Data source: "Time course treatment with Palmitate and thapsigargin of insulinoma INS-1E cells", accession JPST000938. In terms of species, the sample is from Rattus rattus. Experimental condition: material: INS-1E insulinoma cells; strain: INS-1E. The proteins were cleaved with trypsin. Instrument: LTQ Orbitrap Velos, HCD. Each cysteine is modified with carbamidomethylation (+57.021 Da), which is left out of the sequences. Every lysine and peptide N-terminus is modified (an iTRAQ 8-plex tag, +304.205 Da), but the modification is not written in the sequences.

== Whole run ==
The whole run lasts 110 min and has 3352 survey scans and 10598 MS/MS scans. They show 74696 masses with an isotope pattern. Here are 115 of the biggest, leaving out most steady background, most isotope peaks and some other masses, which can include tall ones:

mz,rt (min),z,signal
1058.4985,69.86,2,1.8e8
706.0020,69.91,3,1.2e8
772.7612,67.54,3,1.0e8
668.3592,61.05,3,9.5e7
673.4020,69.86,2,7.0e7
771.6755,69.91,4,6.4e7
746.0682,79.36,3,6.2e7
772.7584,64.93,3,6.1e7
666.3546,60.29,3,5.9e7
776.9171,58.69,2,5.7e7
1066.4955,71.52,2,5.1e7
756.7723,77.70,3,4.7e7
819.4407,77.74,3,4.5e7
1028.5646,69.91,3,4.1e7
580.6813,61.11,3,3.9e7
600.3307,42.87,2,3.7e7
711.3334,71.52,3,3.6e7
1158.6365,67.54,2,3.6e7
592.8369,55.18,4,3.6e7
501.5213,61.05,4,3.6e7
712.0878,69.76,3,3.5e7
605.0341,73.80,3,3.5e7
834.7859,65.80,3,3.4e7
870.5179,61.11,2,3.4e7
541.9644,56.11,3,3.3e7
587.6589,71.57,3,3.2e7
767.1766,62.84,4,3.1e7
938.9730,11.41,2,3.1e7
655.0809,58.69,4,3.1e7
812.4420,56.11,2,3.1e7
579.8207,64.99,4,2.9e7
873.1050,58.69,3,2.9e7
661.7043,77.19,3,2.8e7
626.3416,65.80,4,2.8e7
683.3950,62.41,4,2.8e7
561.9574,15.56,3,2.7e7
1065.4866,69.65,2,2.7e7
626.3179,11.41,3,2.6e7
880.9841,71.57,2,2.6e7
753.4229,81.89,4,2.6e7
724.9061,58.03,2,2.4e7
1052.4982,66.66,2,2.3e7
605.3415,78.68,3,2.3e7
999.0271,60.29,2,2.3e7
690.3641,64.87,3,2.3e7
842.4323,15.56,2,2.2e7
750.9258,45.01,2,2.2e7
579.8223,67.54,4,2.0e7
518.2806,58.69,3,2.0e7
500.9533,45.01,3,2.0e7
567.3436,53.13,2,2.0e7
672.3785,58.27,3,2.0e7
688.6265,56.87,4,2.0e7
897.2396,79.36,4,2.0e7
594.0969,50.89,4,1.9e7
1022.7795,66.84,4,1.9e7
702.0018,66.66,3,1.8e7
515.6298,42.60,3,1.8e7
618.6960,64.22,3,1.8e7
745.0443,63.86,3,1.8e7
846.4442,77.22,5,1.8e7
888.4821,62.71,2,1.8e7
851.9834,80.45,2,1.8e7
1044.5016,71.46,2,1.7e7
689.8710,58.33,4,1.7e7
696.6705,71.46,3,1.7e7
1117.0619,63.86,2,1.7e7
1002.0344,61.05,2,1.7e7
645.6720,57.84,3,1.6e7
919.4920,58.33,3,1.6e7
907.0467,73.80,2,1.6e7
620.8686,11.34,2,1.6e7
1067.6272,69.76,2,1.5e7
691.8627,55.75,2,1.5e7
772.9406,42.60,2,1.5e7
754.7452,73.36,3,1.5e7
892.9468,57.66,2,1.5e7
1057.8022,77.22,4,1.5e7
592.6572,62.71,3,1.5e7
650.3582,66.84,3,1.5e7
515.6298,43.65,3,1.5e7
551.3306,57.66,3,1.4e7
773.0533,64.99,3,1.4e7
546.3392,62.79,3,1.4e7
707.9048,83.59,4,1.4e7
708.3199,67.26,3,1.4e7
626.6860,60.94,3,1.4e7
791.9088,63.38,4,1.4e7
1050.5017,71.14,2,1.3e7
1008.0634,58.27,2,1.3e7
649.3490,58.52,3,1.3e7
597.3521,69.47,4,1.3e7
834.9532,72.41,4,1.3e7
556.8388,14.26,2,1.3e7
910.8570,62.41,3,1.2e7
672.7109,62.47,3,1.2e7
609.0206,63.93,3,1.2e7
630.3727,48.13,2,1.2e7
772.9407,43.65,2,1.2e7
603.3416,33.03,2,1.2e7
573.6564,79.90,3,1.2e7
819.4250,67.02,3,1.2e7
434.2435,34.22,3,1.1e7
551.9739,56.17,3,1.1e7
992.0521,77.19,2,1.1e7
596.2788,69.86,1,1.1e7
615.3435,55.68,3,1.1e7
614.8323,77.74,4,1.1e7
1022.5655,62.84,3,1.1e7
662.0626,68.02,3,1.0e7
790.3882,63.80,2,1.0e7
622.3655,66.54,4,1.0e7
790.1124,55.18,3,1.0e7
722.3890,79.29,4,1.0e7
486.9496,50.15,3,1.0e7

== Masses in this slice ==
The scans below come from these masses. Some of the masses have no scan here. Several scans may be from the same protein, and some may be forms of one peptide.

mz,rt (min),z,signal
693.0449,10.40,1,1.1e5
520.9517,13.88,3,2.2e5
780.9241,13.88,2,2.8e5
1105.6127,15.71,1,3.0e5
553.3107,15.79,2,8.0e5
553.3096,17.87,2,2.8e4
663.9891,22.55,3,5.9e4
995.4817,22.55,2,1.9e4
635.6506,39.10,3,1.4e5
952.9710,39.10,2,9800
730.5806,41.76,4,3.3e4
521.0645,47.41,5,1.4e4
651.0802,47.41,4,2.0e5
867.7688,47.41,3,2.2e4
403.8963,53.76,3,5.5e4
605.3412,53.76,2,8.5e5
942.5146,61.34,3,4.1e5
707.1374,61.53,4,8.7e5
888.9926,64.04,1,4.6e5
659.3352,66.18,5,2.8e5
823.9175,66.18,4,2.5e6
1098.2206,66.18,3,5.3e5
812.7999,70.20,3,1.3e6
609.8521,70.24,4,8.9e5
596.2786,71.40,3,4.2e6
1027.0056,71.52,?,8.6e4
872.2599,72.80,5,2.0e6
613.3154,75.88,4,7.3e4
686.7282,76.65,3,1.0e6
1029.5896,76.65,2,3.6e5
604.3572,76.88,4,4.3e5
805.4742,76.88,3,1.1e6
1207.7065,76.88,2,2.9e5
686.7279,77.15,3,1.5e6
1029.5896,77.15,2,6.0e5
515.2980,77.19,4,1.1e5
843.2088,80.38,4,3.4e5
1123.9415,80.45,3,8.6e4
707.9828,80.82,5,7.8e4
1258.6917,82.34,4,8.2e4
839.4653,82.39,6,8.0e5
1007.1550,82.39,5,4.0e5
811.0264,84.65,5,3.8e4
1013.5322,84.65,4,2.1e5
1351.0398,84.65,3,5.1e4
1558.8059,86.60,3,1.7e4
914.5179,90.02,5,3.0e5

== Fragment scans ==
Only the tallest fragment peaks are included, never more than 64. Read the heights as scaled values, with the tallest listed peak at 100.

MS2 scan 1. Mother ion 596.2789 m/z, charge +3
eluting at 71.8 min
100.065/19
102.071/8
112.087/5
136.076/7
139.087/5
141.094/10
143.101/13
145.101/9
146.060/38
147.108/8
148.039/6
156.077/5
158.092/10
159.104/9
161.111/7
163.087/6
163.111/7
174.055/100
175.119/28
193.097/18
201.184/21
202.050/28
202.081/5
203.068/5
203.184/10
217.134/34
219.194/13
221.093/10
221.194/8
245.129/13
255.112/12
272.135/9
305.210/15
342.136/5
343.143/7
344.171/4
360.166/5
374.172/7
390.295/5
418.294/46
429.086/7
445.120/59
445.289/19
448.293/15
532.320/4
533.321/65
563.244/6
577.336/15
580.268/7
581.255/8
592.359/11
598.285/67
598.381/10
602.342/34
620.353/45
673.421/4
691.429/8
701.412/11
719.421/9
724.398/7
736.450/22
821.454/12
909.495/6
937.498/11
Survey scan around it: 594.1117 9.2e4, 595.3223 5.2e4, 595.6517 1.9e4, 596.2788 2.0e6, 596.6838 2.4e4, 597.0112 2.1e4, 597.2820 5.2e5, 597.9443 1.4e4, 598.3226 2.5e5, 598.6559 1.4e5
Peptide: none found

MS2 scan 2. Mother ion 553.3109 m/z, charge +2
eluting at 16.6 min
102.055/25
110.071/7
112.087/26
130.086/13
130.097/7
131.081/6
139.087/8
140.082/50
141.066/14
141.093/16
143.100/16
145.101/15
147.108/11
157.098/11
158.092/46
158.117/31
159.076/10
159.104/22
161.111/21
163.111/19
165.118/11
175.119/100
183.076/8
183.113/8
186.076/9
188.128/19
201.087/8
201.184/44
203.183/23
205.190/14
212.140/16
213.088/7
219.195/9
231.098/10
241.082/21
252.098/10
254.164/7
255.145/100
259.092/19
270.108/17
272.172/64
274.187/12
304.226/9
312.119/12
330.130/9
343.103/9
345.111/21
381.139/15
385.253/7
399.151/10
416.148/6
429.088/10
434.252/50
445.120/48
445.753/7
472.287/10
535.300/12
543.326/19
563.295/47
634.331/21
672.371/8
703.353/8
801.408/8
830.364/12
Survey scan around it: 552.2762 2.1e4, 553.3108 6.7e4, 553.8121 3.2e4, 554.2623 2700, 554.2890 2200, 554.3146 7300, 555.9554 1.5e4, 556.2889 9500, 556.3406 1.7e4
Peptide: EEASIPR [near certain]
Protein: Myomegalin (Pde4dip, Q9WUJ3, Rattus norvegicus)
Explained peaks: y(1) 175.119, y(2) 272.172, y(3) 385.253, y(4) 472.287, y(5) 543.326, y(6) 672.371, b(1) 434.252, b(2) 563.295, b(3) 634.331, y(1)-17 158.092, y(2)-18 254.164, y(2)-17 255.145, b(4)-18 703.353, a(2) 535.300, imm(E) 102.055, imm(R-17) 112.087

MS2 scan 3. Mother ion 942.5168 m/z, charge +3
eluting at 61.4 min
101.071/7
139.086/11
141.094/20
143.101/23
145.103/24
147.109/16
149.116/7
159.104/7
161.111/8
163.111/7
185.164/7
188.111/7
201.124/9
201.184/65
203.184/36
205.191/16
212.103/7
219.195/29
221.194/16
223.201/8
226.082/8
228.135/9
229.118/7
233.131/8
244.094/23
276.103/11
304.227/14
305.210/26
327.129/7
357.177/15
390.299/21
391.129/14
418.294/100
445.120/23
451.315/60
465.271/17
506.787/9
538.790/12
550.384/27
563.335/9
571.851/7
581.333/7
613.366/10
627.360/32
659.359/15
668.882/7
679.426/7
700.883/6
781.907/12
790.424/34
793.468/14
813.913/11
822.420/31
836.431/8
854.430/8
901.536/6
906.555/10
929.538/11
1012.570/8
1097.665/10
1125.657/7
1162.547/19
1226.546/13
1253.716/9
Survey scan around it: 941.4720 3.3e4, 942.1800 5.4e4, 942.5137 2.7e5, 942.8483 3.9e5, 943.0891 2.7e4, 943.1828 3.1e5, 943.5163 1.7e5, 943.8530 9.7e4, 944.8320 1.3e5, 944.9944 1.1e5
Peptide: IPREEM(ox)LQM(ox)QDIVLNEVK [near certain]
Protein: DNA polymerase beta (Polb, P06766, Rattus norvegicus)
Explained peaks: y(1) 451.315, y(2) 550.384, y(3) 679.426, y(4) 793.468, y(5) 906.555, b(1) 418.294, b(5) 929.538, b(5)^2 465.271, b(6)^2 538.790, b(8)^2 659.359, b(11)^2 854.430, b(6)-64 1012.570, b(7)-64 1125.657, b(8)-64 1253.716, a(1) 390.299, a(5) 901.536, internal QDI 357.177, internal M(ox)QD 391.129, imm(Q) 101.071, whole tag 305.210

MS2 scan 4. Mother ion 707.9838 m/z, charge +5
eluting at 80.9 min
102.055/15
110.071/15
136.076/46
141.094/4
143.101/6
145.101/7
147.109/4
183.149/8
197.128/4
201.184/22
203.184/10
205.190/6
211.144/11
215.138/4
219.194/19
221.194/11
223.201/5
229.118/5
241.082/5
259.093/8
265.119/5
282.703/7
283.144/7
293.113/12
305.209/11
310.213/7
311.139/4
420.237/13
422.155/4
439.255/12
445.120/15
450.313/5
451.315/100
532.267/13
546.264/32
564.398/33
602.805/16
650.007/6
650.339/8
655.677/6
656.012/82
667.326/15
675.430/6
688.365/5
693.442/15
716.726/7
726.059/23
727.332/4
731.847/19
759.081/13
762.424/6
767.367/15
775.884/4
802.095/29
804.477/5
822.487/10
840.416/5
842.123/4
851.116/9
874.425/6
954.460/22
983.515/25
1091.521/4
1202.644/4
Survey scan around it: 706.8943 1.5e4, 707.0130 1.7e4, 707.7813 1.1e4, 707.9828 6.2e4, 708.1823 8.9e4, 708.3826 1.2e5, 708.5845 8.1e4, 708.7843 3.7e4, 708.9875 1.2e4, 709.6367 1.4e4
Peptide: DFCLNHLEEAKPLVEFYEEIK [near certain]
Protein: a variant or close relative of Beta-adrenergic receptor kinase 1 (Grk2, P26817, Rattus norvegicus)
Explained peaks: y(1) 451.315, y(2) 564.398, y(2)^2 282.703, y(3) 693.442, y(4) 822.487, b(1) 420.237, b(3) 727.332, b(4) 840.416, b(5) 954.460, b(6) 1091.521, b(6)^2 546.264, b(7)^2 602.805, b(8)^2 667.326, b(9)^2 731.847, b(10)^2 767.367, b(11)^2 983.515, b(11)^3 656.012, b(12)^3 688.365, b(13)^3 726.059, b(14)^3 759.081, b(15)^2 1202.644, b(15)^3 802.095, b(16)^3 851.116, y(3)-18 675.430, y(4)-18 804.477, internal PL-28 183.149, internal PL 211.144, internal VE 229.118, internal EE-18 241.082, internal EE 259.093, internal YE-28 265.119, internal FY-28 283.144, internal YE 293.113, internal PLV 310.213, internal FY 311.139, internal YEE 422.155, internal PLVE 439.255, internal EEAK 762.424, imm(E) 102.055, imm(H) 110.071, imm(Y) 136.076, whole tag 305.209

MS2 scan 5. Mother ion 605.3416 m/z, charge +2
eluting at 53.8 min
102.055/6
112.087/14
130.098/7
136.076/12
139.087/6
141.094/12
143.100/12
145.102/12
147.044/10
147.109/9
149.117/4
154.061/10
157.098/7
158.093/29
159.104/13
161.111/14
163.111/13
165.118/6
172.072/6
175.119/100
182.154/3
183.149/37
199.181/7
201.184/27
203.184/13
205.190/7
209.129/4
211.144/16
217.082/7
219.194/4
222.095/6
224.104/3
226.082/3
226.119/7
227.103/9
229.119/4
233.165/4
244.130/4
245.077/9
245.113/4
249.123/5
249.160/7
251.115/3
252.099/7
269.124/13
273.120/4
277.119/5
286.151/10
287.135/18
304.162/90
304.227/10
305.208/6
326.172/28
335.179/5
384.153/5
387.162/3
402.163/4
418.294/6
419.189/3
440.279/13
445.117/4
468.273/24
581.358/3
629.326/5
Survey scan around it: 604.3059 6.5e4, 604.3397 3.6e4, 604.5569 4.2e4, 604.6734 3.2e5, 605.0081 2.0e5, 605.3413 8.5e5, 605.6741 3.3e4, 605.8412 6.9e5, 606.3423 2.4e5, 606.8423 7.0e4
Peptide: YLPLDER [near certain]
Protein: Long-chain fatty acid transport protein 1 (Slc27a1, P97849, Rattus norvegicus)
Explained peaks: y(1) 175.119, y(2) 304.162, y(3) 419.189, y(5) 629.326, b(1) 468.273, b(2) 581.358, y(1)-17 158.093, y(2)-18 286.151, y(2)-17 287.135, y(3)-17 402.163, a(1) 440.279, internal LP-28 183.149, internal LP 211.144, internal DE-28 217.082, internal LD 229.119, internal DE 245.077, internal PLD 326.172, imm(E) 102.055, imm(R-17) 112.087, imm(Y) 136.076, whole tag 305.208

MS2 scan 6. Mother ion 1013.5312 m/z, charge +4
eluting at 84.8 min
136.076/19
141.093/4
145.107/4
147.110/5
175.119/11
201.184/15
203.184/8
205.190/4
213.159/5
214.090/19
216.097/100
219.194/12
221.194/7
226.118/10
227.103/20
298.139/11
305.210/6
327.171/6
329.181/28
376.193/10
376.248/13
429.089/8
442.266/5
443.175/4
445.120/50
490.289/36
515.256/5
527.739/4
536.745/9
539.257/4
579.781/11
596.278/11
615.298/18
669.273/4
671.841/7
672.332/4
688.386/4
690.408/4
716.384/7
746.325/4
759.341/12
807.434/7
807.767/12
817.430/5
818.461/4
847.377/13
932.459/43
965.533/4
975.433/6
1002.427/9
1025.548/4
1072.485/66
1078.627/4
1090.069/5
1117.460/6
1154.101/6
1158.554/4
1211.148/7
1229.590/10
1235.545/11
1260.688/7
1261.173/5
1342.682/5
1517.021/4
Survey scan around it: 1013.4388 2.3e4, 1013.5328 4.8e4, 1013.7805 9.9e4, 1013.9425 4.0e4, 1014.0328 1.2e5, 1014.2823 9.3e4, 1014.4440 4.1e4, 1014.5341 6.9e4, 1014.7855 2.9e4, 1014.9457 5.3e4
Peptide: ANPETDPEALFQKEQLVLALYPQTTCFYR [near certain]
Protein: SAGA-associated factor 29 (Sgf29, P0C606, Rattus norvegicus)
Explained peaks: y(1) 175.119, y(5) 746.325, y(6) 847.377, y(7) 975.433, y(8) 1072.485, y(8)^2 536.745, y(9) 1235.545, b(1) 376.248, b(2) 490.289, b(4) 716.384, b(5) 817.430, b(6) 932.459, b(8) 1158.554, b(9) 1229.590, b(10) 1342.682, b(13)^2 1025.548, b(14)^2 1090.069, b(15)^2 1154.101, y(8)-18^2 527.739, a(4) 688.386, internal PEA 298.139, internal PETD 443.175, internal PETDPE 669.273, internal QKE 690.408, internal QKEQ 818.461, imm(Y) 136.076, whole tag 305.210

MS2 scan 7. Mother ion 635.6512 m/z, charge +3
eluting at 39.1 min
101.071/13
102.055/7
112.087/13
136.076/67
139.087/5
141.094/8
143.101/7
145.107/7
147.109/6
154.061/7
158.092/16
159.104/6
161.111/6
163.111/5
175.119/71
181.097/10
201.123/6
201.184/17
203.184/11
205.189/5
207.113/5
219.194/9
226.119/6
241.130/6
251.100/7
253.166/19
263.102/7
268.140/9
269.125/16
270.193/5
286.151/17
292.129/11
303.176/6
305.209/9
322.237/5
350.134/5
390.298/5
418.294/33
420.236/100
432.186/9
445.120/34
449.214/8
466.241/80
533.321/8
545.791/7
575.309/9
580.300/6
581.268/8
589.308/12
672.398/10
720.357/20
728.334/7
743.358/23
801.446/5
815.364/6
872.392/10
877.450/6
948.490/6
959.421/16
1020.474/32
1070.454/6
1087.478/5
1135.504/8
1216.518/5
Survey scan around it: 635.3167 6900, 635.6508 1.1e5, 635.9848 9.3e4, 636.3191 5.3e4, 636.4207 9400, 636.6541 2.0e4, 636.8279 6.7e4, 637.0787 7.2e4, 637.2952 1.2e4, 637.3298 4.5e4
Peptide: DLREQSGSFDYQR [near certain]
Protein: DENN domain containing 1A (Dennd1a, A0ABK0LPF5, Rattus norvegicus)
Explained peaks: y(1) 175.119, y(2) 303.176, y(3) 466.241, y(4) 581.268, y(5) 728.334, y(6) 815.364, y(7) 872.392, y(8) 959.421, y(9) 1087.478, y(10) 1216.518, y(12)^2 743.358, b(1) 420.236, b(2) 533.321, b(7)^2 545.791, b(8)^2 589.308, b(10)^2 720.357, y(1)-17 158.092, y(2)-17 286.151, y(3)-17 449.214, y(9)-17 1070.454, b(3)-17 672.398, b(4)-17 801.446, b(8)-18^2 580.300, internal FD 263.102, internal LR 270.193, internal YQ 292.129, internal SFD 350.134, imm(Q) 101.071, imm(E) 102.055, imm(R-17) 112.087, imm(Y) 136.076, whole tag 305.209

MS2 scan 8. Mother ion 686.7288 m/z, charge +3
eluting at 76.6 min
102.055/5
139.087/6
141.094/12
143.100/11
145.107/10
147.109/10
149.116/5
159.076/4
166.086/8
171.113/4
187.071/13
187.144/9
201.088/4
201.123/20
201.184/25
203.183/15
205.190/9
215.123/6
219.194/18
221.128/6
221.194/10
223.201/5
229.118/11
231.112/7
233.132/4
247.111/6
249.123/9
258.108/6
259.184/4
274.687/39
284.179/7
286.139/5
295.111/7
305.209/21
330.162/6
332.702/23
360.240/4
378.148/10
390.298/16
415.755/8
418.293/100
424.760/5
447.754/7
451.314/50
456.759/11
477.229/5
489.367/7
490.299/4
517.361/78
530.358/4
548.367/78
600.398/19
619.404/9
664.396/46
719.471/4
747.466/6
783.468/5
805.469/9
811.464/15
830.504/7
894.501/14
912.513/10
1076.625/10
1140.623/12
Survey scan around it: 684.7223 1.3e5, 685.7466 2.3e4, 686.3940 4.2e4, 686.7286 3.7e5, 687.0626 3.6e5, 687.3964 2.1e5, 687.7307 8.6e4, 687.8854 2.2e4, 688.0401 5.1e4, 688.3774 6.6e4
Peptide: IVM(ox)FTIDIGEAPK [near certain]
Protein: Transmembrane emp24 domain-containing protein 2 (Tmed2, Q63524, Rattus norvegicus)
Explained peaks: y(1) 451.314, y(2) 548.367, y(2)^2 274.687, y(3) 619.404, y(5) 805.469, b(1) 418.293, b(2) 517.361, b(3) 664.396, b(4) 811.464, b(5) 912.513, b(7) 1140.623, y(2)-18 530.358, b(3)-64 600.398, b(4)-64 747.466, b(5)-18 894.501, b(7)-64 1076.625, a(1) 390.298, a(2) 489.367, a(4) 783.468, internal GE-28 159.076, internal IG 171.113, internal GE 187.071, internal EA 201.088, internal ID-28 201.123, internal FT-28 221.128, internal ID 229.118, internal FT-18 231.112, internal VM(ox) 247.111, internal FT 249.123, internal GEA 258.108, internal DIG 286.139, internal M(ox)F 295.111, internal TID 330.162, internal FTID 477.229, imm(E) 102.055, whole tag 305.209

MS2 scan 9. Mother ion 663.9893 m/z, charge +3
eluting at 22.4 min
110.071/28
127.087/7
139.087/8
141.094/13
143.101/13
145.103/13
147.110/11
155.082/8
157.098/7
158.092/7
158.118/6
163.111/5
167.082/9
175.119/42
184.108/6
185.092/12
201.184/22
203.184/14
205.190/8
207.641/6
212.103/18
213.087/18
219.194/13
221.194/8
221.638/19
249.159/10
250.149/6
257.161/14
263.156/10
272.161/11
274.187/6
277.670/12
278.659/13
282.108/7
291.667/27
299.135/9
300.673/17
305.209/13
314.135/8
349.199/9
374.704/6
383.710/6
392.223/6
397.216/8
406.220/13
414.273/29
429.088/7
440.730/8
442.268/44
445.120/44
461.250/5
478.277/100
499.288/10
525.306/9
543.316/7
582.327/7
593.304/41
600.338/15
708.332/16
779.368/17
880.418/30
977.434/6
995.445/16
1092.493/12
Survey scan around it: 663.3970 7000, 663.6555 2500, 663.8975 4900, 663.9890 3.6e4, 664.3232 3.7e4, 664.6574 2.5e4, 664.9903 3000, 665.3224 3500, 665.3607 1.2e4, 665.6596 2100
Peptide: HTGPNSPDTAN(deam)DGFVR [near certain]
Protein: Heterogeneous nuclear ribonucleoprotein H (Hnrnph1, Q8VHV7, Rattus norvegicus) (or a close relative)
Explained peaks: y(1) 175.119, y(2) 274.187, y(4) 478.277, y(5) 593.304, y(6) 708.332, y(7) 779.368, y(8) 880.418, y(9) 995.445, y(10) 1092.493, b(1) 442.268, b(1)^2 221.638, b(2) 543.316, b(2)^2 272.161, b(3) 600.338, b(3)^2 300.673, b(4)^2 349.199, b(5)^2 406.220, y(1)-17 158.092, y(2)-17 257.161, y(4)-17 461.250, y(9)-18 977.434, b(2)-18 525.306, b(2)-18^2 263.156, b(3)-18 582.327, b(3)-18^2 291.667, b(5)-18^2 397.216, b(6)-18^2 440.730, a(1) 414.273, internal GP-28 127.087, internal GP 155.082, internal SP-28 157.098, internal SP-18 167.082, internal PN-28 184.108, internal SP 185.092, internal PN 212.103, internal PD 213.087, internal PNS 299.135, internal PDT 314.135, imm(H) 110.071, whole tag 305.209

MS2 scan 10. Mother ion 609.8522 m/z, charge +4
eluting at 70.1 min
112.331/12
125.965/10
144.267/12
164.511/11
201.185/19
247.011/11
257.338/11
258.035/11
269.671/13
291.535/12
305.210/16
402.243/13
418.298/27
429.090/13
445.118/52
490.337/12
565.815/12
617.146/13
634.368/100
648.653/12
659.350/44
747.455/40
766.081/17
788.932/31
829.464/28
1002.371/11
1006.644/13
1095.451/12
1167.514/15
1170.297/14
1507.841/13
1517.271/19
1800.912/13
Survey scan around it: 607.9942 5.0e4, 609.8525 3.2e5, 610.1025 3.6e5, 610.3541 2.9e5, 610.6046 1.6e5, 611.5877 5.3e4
Peptide: ITDIIGKEEGLGAENLR [very likely]
Protein: Acetyl-CoA carboxylase 1 (Acaca, P11497, Rattus norvegicus)
Explained peaks: y(3) 402.243, y(6) 659.350, y(8) 829.464, y(12)^2 788.932, b(1) 418.298, b(3) 634.368, b(4) 747.455, whole tag 305.210

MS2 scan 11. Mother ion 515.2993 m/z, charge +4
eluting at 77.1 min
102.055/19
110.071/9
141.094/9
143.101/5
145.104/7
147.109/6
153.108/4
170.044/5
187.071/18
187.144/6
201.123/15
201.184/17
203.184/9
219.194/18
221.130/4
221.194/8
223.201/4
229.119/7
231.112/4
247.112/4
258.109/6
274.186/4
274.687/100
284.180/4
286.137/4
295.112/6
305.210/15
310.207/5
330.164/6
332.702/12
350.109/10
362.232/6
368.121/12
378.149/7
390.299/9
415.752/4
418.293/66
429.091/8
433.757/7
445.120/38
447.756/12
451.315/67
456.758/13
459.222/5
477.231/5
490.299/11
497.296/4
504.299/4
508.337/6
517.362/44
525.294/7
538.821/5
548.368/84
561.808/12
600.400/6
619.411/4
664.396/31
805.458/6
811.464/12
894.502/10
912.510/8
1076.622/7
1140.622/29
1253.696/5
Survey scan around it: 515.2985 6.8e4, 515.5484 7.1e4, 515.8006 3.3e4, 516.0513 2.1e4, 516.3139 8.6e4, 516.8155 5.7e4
Same neutral mass as scan 8, at another charge. Shared peaks include that scan's b(2), b(3), b(4), b(5), b(7), y(1), y(2) and y(2)^2.
Peptide: IVM(ox)FTIDIGEAPK [near certain]
Protein: Transmembrane emp24 domain-containing protein 2 (Tmed2, Q63524, Rattus norvegicus)
Explained peaks: y(1) 451.315, y(2) 548.368, y(2)^2 274.687, y(3)^2 310.207, b(1) 418.293, b(2) 517.362, b(3) 664.396, b(4) 811.464, b(5) 912.510, b(7) 1140.622, b(8) 1253.696, b(3)-64 600.400, b(5)-18 894.502, b(7)-64 1076.622, a(1) 390.299, internal GE 187.071, internal ID-28 201.123, internal ID 229.119, internal VM(ox) 247.112, internal GEA 258.109, internal DIG 286.137, internal M(ox)F 295.112, internal TID 330.164, internal FTID 477.231, imm(E) 102.055, whole tag 305.210

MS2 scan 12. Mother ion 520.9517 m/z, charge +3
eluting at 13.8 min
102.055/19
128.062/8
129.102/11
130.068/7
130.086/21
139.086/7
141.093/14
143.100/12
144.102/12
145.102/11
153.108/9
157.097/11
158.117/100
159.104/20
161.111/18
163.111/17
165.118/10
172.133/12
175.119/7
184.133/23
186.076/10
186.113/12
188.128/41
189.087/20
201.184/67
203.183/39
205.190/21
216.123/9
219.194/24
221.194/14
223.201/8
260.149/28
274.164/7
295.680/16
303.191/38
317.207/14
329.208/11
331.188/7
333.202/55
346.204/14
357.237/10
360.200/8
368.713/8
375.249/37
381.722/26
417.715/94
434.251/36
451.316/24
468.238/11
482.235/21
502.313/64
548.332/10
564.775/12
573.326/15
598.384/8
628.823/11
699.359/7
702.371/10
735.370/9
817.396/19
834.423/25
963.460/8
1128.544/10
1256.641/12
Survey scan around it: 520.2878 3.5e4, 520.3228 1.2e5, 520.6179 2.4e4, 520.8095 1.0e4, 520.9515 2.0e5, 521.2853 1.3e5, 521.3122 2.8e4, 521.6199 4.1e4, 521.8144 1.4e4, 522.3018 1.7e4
Peptide: EREDEFK [near certain]
Protein: Mitochondrial fission regulator (Q7TP73, Rattus norvegicus)
Explained peaks: y(1) 451.316, y(2) 598.384, b(1) 434.251, b(2)^2 295.680, b(3)^2 360.200, b(4) 834.423, b(4)^2 417.715, b(5) 963.460, b(5)^2 482.235, b(2)-17 573.326, b(3)-17 702.371, b(4)-17 817.396, imm(E) 102.055

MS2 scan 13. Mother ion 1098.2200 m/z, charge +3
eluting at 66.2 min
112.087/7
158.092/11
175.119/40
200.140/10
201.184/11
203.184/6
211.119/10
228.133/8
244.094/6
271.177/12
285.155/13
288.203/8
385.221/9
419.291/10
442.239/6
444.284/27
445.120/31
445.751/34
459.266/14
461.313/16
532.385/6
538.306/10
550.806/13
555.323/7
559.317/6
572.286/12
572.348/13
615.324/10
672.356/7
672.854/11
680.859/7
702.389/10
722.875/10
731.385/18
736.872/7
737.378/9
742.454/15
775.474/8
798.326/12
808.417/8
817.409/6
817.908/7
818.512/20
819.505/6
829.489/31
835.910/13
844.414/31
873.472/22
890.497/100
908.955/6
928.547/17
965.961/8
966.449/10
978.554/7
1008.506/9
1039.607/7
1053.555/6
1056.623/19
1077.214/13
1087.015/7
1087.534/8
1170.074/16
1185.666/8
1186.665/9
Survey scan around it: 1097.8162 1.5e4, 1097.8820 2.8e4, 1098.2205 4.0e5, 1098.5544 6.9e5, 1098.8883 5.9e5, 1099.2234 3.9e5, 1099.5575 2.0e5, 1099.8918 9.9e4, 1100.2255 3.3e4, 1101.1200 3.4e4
Peptide: RVTNDARENEM(ox)DENLEQVSGIIGNLR [near certain]
Protein: Synaptosomal-associated protein 25 (Snap25, P60881, Rattus norvegicus)
Explained peaks: y(1) 175.119, y(2) 288.203, y(4) 459.266, y(5) 572.348, y(7) 742.454, y(8) 829.489, y(9) 928.547, y(10) 1056.623, y(11) 1185.666, b(1) 461.313, b(4) 775.474, b(5) 890.497, b(5)^2 445.751, b(7)^2 559.317, b(9)^2 680.859, y(1)-17 158.092, y(2)-17 271.177, y(3)-17 385.221, y(4)-17 442.239, y(5)-17 555.323, y(10)-17 1039.607, b(5)-17 873.472, b(7)-17^2 550.806, b(8)-17^2 615.324, b(9)-17^2 672.356, b(10)-17^2 736.872, a(2) 532.385, internal NL-28 200.140, internal NL 228.133, internal EN 244.094, internal IGN 285.155, imm(R-17) 112.087, b(10)-17^2+i 737.378, y(11)+i 1186.665

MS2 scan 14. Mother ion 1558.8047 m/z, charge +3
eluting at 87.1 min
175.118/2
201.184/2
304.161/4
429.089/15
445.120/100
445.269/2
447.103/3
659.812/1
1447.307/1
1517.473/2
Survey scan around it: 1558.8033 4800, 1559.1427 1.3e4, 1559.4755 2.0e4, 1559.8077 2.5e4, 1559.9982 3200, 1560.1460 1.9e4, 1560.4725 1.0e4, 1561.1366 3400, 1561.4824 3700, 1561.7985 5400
Peptide: unassigned

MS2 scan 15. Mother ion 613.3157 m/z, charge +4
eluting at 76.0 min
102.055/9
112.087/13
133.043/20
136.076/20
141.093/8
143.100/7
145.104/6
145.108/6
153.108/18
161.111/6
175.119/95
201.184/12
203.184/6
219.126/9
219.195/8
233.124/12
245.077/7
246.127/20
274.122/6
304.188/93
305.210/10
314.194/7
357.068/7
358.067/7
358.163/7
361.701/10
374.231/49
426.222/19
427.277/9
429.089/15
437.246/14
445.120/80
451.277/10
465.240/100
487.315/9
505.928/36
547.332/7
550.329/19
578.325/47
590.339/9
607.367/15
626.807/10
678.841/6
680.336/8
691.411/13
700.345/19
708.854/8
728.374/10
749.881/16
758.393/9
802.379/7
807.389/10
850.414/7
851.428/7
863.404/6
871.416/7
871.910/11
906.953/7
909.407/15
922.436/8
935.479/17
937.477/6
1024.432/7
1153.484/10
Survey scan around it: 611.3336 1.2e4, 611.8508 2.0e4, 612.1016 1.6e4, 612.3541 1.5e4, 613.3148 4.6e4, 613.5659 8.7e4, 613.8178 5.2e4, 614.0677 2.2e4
Peptide: CLLEDVFFRDEDYIRR [near certain]
Protein: Probable ATP-dependent RNA helicase DHX34 (Dhx34, A6J8A0, Rattus norvegicus)
Explained peaks: y(1) 175.119, y(4) 607.367, y(4)^2 304.188, y(5)^2 361.701, y(6)^2 426.222, y(10)^2 708.854, y(11)^2 758.393, y(11)^3 505.928, b(1) 465.240, b(2) 578.325, b(3) 691.411, b(5) 935.479, y(2)-17 314.194, y(3)-17 427.277, y(4)-17 590.339, y(9)-17^2 626.807, y(10)-17^2 700.345, y(11)-17^2 749.881, y(12)-17^2 807.389, y(13)-18^2 871.416, y(13)-17^2 871.910, a(1) 437.246, a(2) 550.329, internal ED 245.077, internal LED 358.163, imm(E) 102.055, imm(R-17) 112.087, imm(C(cam)) 133.043, imm(Y) 136.076, whole tag 305.210

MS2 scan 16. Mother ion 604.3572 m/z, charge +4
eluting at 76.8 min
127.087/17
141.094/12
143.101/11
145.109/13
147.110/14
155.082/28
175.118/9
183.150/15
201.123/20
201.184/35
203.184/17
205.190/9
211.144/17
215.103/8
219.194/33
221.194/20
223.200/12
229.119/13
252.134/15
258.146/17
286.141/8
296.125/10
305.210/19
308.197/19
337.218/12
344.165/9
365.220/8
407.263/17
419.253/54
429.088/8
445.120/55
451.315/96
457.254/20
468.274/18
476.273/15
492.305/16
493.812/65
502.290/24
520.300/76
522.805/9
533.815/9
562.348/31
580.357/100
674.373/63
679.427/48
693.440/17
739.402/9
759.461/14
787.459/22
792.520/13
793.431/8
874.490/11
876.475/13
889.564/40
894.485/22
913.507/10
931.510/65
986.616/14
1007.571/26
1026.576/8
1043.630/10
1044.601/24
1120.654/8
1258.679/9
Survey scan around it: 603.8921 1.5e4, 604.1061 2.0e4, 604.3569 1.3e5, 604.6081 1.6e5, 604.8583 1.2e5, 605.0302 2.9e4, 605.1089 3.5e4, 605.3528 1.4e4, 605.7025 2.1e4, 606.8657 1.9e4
Peptide: NTPGLSGLVDLGPPLVEK [near certain]
Protein: Enhancer trap locus 4 (Etl4, A0A8I6GEH8, Rattus norvegicus)
Explained peaks: y(1) 451.315, y(2) 580.357, y(3) 679.427, y(4) 792.520, y(5) 889.564, y(6) 986.616, y(6)^2 493.812, y(7) 1043.630, b(1) 419.253, b(2) 520.300, b(4) 674.373, b(5) 787.459, b(6) 874.490, b(7) 931.510, b(8) 1044.601, b(10) 1258.679, y(2)-18 562.348, b(2)-18 502.290, b(7)-18 913.507, b(8)-18 1026.576, a(2) 492.305, a(5) 759.461, internal PG-28 127.087, internal PG 155.082, internal PL-28 183.150, internal LS 201.123, internal PL 211.144, internal VD 215.103, internal DL 229.119, internal GPP 252.134, internal GLS 258.146, internal DLG 286.141, internal PPL 308.197, internal LGPP 365.220, internal PPLV 407.263, whole tag 305.210
Probable second peptide in the scan: YLPDTLLLEK/3 at m/z 605.03, with y(3) 693.440, b(4) 793.431, b(5) 894.485, b(6) 1007.571, b(7) 1120.654

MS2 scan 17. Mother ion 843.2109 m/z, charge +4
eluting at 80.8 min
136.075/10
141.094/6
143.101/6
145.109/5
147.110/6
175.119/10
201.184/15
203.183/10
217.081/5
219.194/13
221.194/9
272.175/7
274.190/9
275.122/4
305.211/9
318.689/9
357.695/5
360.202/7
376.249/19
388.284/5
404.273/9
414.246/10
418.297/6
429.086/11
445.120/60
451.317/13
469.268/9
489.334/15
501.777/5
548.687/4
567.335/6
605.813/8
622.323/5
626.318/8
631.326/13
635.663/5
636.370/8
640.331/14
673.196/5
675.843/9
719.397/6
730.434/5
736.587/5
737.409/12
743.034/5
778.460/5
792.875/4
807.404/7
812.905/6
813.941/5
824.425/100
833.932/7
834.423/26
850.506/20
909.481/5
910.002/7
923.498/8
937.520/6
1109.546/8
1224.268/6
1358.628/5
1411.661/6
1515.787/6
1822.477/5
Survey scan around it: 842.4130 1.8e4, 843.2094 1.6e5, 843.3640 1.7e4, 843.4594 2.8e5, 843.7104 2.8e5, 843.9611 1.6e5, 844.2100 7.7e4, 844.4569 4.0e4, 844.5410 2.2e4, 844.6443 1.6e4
Peptide: ALM(ox)TLSGDTSALAFDLSKVPSPEAAPR [near certain]
Protein: PAXX, non-homologous end joining factor (Paxx, A0A0G2QC22, Rattus norvegicus)
Explained peaks: y(1) 175.119, y(2) 272.175, y(4) 414.246, y(6) 640.331, y(8) 824.425, y(9) 923.498, y(12)^2 778.460, b(1) 376.249, b(2) 489.334, b(3) 636.370, b(4) 737.409, b(5) 850.506, b(6) 937.520, y(6)-18 622.323, y(8)-17 807.404, b(4)-18 719.397, whole tag 305.211

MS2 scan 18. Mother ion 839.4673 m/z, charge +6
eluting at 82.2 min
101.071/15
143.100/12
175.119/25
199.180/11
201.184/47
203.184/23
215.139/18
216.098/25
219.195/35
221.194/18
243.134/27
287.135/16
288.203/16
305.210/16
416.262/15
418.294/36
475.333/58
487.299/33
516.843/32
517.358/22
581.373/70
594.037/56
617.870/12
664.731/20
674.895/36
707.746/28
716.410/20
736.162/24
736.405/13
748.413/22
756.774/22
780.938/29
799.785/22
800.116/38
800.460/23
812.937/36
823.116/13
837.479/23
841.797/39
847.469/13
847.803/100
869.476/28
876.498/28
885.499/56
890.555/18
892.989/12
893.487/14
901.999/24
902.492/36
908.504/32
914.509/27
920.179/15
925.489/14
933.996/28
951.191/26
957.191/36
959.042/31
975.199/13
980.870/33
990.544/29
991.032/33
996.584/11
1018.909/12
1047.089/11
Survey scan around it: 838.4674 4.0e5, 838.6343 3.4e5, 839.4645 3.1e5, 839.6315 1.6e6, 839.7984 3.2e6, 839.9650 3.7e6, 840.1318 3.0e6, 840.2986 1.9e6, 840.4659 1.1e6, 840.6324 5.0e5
Peptide: IVKPNGEKPDEFESGISQALLELEM(ox)NSDLKAQLR [near certain]
Protein: Small ribosomal subunit protein eS7 (Rps7, P62083, Rattus norvegicus)
Explained peaks: y(1) 175.119, y(2) 288.203, y(3) 416.262, y(4) 487.299, y(6)^2 516.843, y(8)^2 617.870, y(9)^2 674.895, y(10)^2 748.413, y(11)^2 812.937, y(12)^2 869.476, y(13)^2 933.996, y(14)^2 990.544, y(15)^2 1047.089, b(1) 418.294, b(2) 517.358, b(3)^2 475.333, b(15)^3 847.469, y(10)-64^2 716.410, y(11)-64^2 780.938, y(12)-64^2 837.479, y(13)-64^2 901.999, y(13)-17^2 925.489, internal SQA 287.135, imm(Q) 101.071, whole tag 305.210, y(13)-64^2+i 902.492, y(14)^2+i 991.032

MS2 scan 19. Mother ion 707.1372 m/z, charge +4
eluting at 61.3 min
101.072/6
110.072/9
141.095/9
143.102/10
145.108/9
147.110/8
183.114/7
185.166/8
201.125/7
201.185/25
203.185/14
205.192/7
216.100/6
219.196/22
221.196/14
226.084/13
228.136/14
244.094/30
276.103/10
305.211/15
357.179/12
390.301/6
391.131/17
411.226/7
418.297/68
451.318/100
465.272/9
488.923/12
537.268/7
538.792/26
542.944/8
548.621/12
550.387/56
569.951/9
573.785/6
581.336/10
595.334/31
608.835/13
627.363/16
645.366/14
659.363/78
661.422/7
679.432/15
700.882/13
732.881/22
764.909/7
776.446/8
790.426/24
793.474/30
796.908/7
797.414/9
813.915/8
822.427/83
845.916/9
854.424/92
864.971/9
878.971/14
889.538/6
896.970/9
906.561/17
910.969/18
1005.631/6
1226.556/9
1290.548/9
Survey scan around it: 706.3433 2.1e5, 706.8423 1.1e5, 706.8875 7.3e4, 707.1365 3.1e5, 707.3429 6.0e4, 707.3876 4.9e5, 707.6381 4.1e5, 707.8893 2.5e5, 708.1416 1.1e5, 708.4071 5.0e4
Same neutral mass as scan 3, in a different charge state and at about the same time. Recurring here: scan 3's b(6)^2, b(8)^2, b(11)^2, y(1), y(2), y(3), y(4) and y(5).
Peptide: IPREEM(ox)LQM(ox)QDIVLNEVK [near certain]
Protein: DNA polymerase beta (Polb, P06766, Rattus norvegicus)
Explained peaks: y(1) 451.318, y(2) 550.387, y(3) 679.432, y(4) 793.474, y(5) 906.561, y(6) 1005.631, b(1) 418.297, b(5)^2 465.272, b(6)^2 538.792, b(7)^2 595.334, b(8)^2 659.363, b(9)^2 732.881, b(10)^2 796.908, b(11)^2 854.424, b(12)^2 910.969, y(3)-18 661.422, y(4)-17 776.446, y(5)-17 889.538, b(11)-17^2 845.916, a(1) 390.301, internal QD-28 216.100, internal LN 228.136, internal QD 244.094, internal QM(ox) 276.103, internal QDI 357.179, internal M(ox)QD 391.131, imm(Q) 101.072, whole tag 305.211, b(10)^2+i 797.414

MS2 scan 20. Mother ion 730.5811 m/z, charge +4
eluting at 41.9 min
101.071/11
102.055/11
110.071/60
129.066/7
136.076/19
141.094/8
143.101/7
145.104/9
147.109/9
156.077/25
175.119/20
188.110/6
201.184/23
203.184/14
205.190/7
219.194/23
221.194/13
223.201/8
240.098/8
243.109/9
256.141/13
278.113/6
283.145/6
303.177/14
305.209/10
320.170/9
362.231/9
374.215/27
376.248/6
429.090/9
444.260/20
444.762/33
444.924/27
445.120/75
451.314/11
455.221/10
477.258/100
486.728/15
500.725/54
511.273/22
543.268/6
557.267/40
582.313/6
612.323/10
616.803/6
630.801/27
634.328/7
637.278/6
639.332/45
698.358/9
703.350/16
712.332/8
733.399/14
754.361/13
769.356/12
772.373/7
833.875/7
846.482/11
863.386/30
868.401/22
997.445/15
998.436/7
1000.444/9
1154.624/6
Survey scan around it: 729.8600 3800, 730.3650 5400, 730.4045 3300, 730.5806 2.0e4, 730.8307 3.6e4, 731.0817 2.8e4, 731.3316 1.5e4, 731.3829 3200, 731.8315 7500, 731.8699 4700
Peptide: GDPECHLFYNEQQENDGAHAQR [near certain]
Protein: Insulin-like growth factor-binding protein 2 (Igfbp2, P12843, Rattus norvegicus)
Explained peaks: y(1) 175.119, y(2) 303.177, y(3) 374.215, y(4) 511.273, y(4)^2 256.141, y(5) 582.313, y(6) 639.332, y(6)^2 320.170, y(7) 754.361, y(8) 868.401, y(9) 997.445, b(1) 362.231, b(2) 477.258, b(4) 703.350, b(5) 863.386, b(6) 1000.444, b(6)^2 500.725, b(7)^2 557.267, b(8)^2 630.801, b(9)^2 712.332, b(10)^2 769.356, b(11)^2 833.875, y(5)-17^2 283.145, internal GA 129.066, internal YN 278.113, internal PECHL 637.278, imm(Q) 101.071, imm(E) 102.055, imm(H) 110.071, imm(Y) 136.076, whole tag 305.209, y(9)+i 998.436

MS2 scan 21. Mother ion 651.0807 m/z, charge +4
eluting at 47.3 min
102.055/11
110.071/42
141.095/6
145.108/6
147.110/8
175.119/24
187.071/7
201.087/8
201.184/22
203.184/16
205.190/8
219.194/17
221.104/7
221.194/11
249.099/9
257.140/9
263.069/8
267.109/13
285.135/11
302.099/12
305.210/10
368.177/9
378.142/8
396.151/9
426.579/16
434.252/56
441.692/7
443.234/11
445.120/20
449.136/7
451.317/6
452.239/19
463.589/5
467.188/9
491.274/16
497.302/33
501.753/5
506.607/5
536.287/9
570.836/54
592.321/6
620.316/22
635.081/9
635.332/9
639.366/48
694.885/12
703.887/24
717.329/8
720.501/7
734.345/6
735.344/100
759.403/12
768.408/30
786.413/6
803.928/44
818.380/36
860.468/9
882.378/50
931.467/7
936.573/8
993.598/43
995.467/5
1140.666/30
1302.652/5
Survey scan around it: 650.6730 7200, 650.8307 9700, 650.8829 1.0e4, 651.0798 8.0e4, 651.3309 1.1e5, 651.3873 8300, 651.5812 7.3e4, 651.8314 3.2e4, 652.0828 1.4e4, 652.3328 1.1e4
Peptide: EGEDM(ox)IAEEHFGSEKIR [near certain]
Protein: Spectrin beta chain (Sptbn1, A6JQC5, Rattus norvegicus)
Explained peaks: y(1) 175.119, y(3) 720.501, y(5) 936.573, y(6) 993.598, y(6)^2 497.302, y(7) 1140.666, y(7)^2 570.836, y(8)^2 639.366, y(8)^3 426.579, y(9)^2 703.887, y(10)^2 768.408, y(11)^2 803.928, y(11)^3 536.287, y(12)^2 860.468, b(1) 434.252, b(2) 491.274, b(3) 620.316, b(4) 735.344, b(5) 882.378, b(6) 995.467, y(9)-18^2 694.885, y(10)-18^2 759.403, b(4)-18 717.329, b(5)-64 818.380, b(6)-64 931.467, a(3) 592.321, precursor-64^4 635.081, internal GE 187.071, internal AE 201.087, internal EH-18 249.099, internal HF-28 257.140, internal DM(ox) 263.069, internal EH 267.109, internal HF 285.135, internal GED 302.099, internal EEH-18 378.142, internal EEH 396.151, internal GEDM(ox) 449.136, internal AEEH 467.188, imm(E) 102.055, imm(H) 110.071, whole tag 305.210, precursor-64^4+i 635.332

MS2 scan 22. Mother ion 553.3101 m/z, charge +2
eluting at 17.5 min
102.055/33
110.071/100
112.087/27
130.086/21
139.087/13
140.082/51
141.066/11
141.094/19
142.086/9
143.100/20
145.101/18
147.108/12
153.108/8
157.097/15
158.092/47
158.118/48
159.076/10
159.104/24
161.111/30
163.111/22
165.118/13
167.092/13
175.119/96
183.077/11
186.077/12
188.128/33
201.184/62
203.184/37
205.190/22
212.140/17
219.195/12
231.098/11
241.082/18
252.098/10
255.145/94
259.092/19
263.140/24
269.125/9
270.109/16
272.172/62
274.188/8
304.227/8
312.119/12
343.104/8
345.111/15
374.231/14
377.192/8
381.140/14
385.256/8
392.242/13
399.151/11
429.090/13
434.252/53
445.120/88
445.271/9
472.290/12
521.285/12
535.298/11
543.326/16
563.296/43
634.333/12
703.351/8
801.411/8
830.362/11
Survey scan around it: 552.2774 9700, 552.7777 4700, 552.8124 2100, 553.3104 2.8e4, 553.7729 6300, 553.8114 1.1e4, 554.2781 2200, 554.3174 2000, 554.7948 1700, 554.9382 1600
The same precursor as scan 2. Recurring here: scan 2's b(1), b(2), b(3), y(1), y(2), y(3), y(4) and y(5).
Peptide: EEASIPR [near certain]
Protein: Myomegalin (Pde4dip, Q9WUJ3, Rattus norvegicus)
Explained peaks: y(1) 175.119, y(2) 272.172, y(3) 385.256, y(4) 472.290, y(5) 543.326, b(1) 434.252, b(2) 563.296, b(3) 634.333, y(1)-17 158.092, y(2)-17 255.145, b(4)-18 703.351, a(2) 535.298, imm(E) 102.055, imm(R-17) 112.087

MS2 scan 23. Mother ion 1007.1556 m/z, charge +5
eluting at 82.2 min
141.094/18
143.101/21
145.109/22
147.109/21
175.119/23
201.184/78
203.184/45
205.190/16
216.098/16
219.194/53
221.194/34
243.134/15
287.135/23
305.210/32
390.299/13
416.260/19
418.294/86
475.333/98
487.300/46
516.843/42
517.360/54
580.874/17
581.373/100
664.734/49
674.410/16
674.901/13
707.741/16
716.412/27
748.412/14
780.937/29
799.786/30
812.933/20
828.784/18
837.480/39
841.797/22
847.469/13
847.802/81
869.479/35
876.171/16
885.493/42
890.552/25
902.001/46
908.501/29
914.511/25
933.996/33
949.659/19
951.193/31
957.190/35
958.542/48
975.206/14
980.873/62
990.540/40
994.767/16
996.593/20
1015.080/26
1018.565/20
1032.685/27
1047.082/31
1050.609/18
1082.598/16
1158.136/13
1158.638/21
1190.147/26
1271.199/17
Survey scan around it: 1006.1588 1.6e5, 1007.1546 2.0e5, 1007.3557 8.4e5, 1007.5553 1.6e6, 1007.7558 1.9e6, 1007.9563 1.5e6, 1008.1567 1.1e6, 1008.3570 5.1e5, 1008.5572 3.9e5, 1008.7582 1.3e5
The same neutral mass as scan 18, at another charge and at about the same time. Shared peaks include that scan's y(6)^2, y(9)^2, y(10)^2, y(11)^2, y(12)^2, y(13)^2, y(14)^2 and y(15)^2.
Peptide: IVKPNGEKPDEFESGISQALLELEM(ox)NSDLKAQLR [near certain]
Protein: Small ribosomal subunit protein eS7 (Rps7, P62083, Rattus norvegicus)
Explained peaks: y(1) 175.119, y(3) 416.260, y(4) 487.300, y(6) 1032.685, y(6)^2 516.843, y(9)^2 674.901, y(10)^2 748.412, y(11)^2 812.933, y(12)^2 869.479, y(13)^2 933.996, y(14)^2 990.540, y(15)^2 1047.082, y(16)^2 1082.598, y(18)^2 1190.147, b(1) 418.294, b(2) 517.360, b(3) 949.659, b(3)^2 475.333, b(5)^2 580.874, b(15)^3 847.469, y(10)-64^2 716.412, y(11)-64^2 780.937, y(12)-64^2 837.480, y(13)-64^2 902.001, y(14)-64^2 958.542, y(15)-64^2 1015.080, y(16)-64^2 1050.609, y(18)-64^2 1158.136, a(1) 390.299, internal SQA 287.135, whole tag 305.210, y(18)-64^2+i 1158.638

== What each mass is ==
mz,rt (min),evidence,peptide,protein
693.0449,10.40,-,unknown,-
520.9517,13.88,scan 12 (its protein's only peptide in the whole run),EREDEFK,Mitochondrial fission regulator (Q7TP73) (rests on one peptide)
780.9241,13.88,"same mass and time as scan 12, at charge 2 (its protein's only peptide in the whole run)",EREDEFK,Mitochondrial fission regulator (Q7TP73) (rests on one peptide)
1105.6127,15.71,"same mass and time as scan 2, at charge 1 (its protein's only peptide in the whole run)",EEASIPR,Pde4dip (rests on one peptide)
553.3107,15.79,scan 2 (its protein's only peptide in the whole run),EEASIPR,Pde4dip (rests on one peptide)
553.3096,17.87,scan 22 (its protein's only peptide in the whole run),EEASIPR,Pde4dip (rests on one peptide)
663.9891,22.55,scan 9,HTGPNSPDTAN(deam)DGFVR,Hnrnph1 (or a close relative)
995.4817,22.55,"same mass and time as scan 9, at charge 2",HTGPNSPDTAN(deam)DGFVR,Hnrnph1 (or a close relative)
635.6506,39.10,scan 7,DLREQSGSFDYQR,Dennd1a
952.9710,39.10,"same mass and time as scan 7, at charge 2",DLREQSGSFDYQR,Dennd1a
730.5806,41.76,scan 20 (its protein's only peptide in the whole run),GDPECHLFYNEQQENDGAHAQR,Igfbp2 (rests on one peptide)
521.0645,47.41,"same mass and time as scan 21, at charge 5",EGEDM(ox)IAEEHFGSEKIR,Sptbn1
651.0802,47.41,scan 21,EGEDM(ox)IAEEHFGSEKIR,Sptbn1
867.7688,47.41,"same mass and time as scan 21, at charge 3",EGEDM(ox)IAEEHFGSEKIR,Sptbn1
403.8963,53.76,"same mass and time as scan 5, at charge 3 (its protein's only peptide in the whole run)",YLPLDER,Slc27a1 (rests on one peptide)
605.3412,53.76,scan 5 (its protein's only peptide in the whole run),YLPLDER,Slc27a1 (rests on one peptide)
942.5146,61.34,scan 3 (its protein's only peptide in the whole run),IPREEM(ox)LQM(ox)QDIVLNEVK,Polb (rests on one peptide)
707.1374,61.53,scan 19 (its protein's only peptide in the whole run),IPREEM(ox)LQM(ox)QDIVLNEVK,Polb (rests on one peptide)
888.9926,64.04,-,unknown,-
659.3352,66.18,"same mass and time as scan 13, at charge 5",RVTNDARENEM(ox)DENLEQVSGIIGNLR,Snap25
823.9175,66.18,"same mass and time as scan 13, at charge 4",RVTNDARENEM(ox)DENLEQVSGIIGNLR,Snap25
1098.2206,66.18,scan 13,RVTNDARENEM(ox)DENLEQVSGIIGNLR,Snap25
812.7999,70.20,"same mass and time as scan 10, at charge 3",ITDIIGKEEGLGAENLR,Acaca
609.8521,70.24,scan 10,ITDIIGKEEGLGAENLR,Acaca
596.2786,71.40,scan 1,unknown,-
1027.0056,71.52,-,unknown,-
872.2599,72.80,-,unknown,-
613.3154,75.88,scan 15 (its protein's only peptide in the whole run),CLLEDVFFRDEDYIRR,Dhx34 (rests on one peptide)
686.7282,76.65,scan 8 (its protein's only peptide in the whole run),IVM(ox)FTIDIGEAPK,Tmed2 (rests on one peptide)
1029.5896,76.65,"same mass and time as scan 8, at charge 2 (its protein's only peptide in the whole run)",IVM(ox)FTIDIGEAPK,Tmed2 (rests on one peptide)
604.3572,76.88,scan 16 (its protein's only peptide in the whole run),NTPGLSGLVDLGPPLVEK,Etl4 (rests on one peptide)
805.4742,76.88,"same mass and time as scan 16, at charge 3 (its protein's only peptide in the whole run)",NTPGLSGLVDLGPPLVEK,Etl4 (rests on one peptide)
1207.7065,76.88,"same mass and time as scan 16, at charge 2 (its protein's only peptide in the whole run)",NTPGLSGLVDLGPPLVEK,Etl4 (rests on one peptide)
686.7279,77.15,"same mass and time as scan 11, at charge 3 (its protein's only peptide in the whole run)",IVM(ox)FTIDIGEAPK,Tmed2 (rests on one peptide)
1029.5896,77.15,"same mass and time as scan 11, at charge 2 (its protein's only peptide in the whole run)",IVM(ox)FTIDIGEAPK,Tmed2 (rests on one peptide)
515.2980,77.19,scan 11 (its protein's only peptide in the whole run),IVM(ox)FTIDIGEAPK,Tmed2 (rests on one peptide)
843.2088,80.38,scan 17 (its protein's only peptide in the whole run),ALM(ox)TLSGDTSALAFDLSKVPSPEAAPR,Paxx (rests on one peptide)
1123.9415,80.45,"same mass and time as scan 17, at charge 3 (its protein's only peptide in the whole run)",ALM(ox)TLSGDTSALAFDLSKVPSPEAAPR,Paxx (rests on one peptide)
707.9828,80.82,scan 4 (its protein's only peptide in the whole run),DFCLNHLEEAKPLVEFYEEIK,a variant or close relative of Grk2 (rests on one peptide)
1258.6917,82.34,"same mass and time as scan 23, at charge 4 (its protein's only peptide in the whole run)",IVKPNGEKPDEFESGISQALLELEM(ox)NSDLKAQLR,Rps7 (rests on one peptide)
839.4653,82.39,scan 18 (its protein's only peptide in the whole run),IVKPNGEKPDEFESGISQALLELEM(ox)NSDLKAQLR,Rps7 (rests on one peptide)
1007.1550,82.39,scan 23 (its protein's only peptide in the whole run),IVKPNGEKPDEFESGISQALLELEM(ox)NSDLKAQLR,Rps7 (rests on one peptide)
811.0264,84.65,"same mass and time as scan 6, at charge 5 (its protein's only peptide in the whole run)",ANPETDPEALFQKEQLVLALYPQTTCFYR,Sgf29 (rests on one peptide)
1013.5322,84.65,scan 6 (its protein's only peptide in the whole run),ANPETDPEALFQKEQLVLALYPQTTCFYR,Sgf29 (rests on one peptide)
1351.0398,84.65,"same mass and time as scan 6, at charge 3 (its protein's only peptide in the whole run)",ANPETDPEALFQKEQLVLALYPQTTCFYR,Sgf29 (rests on one peptide)
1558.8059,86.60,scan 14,unknown,-
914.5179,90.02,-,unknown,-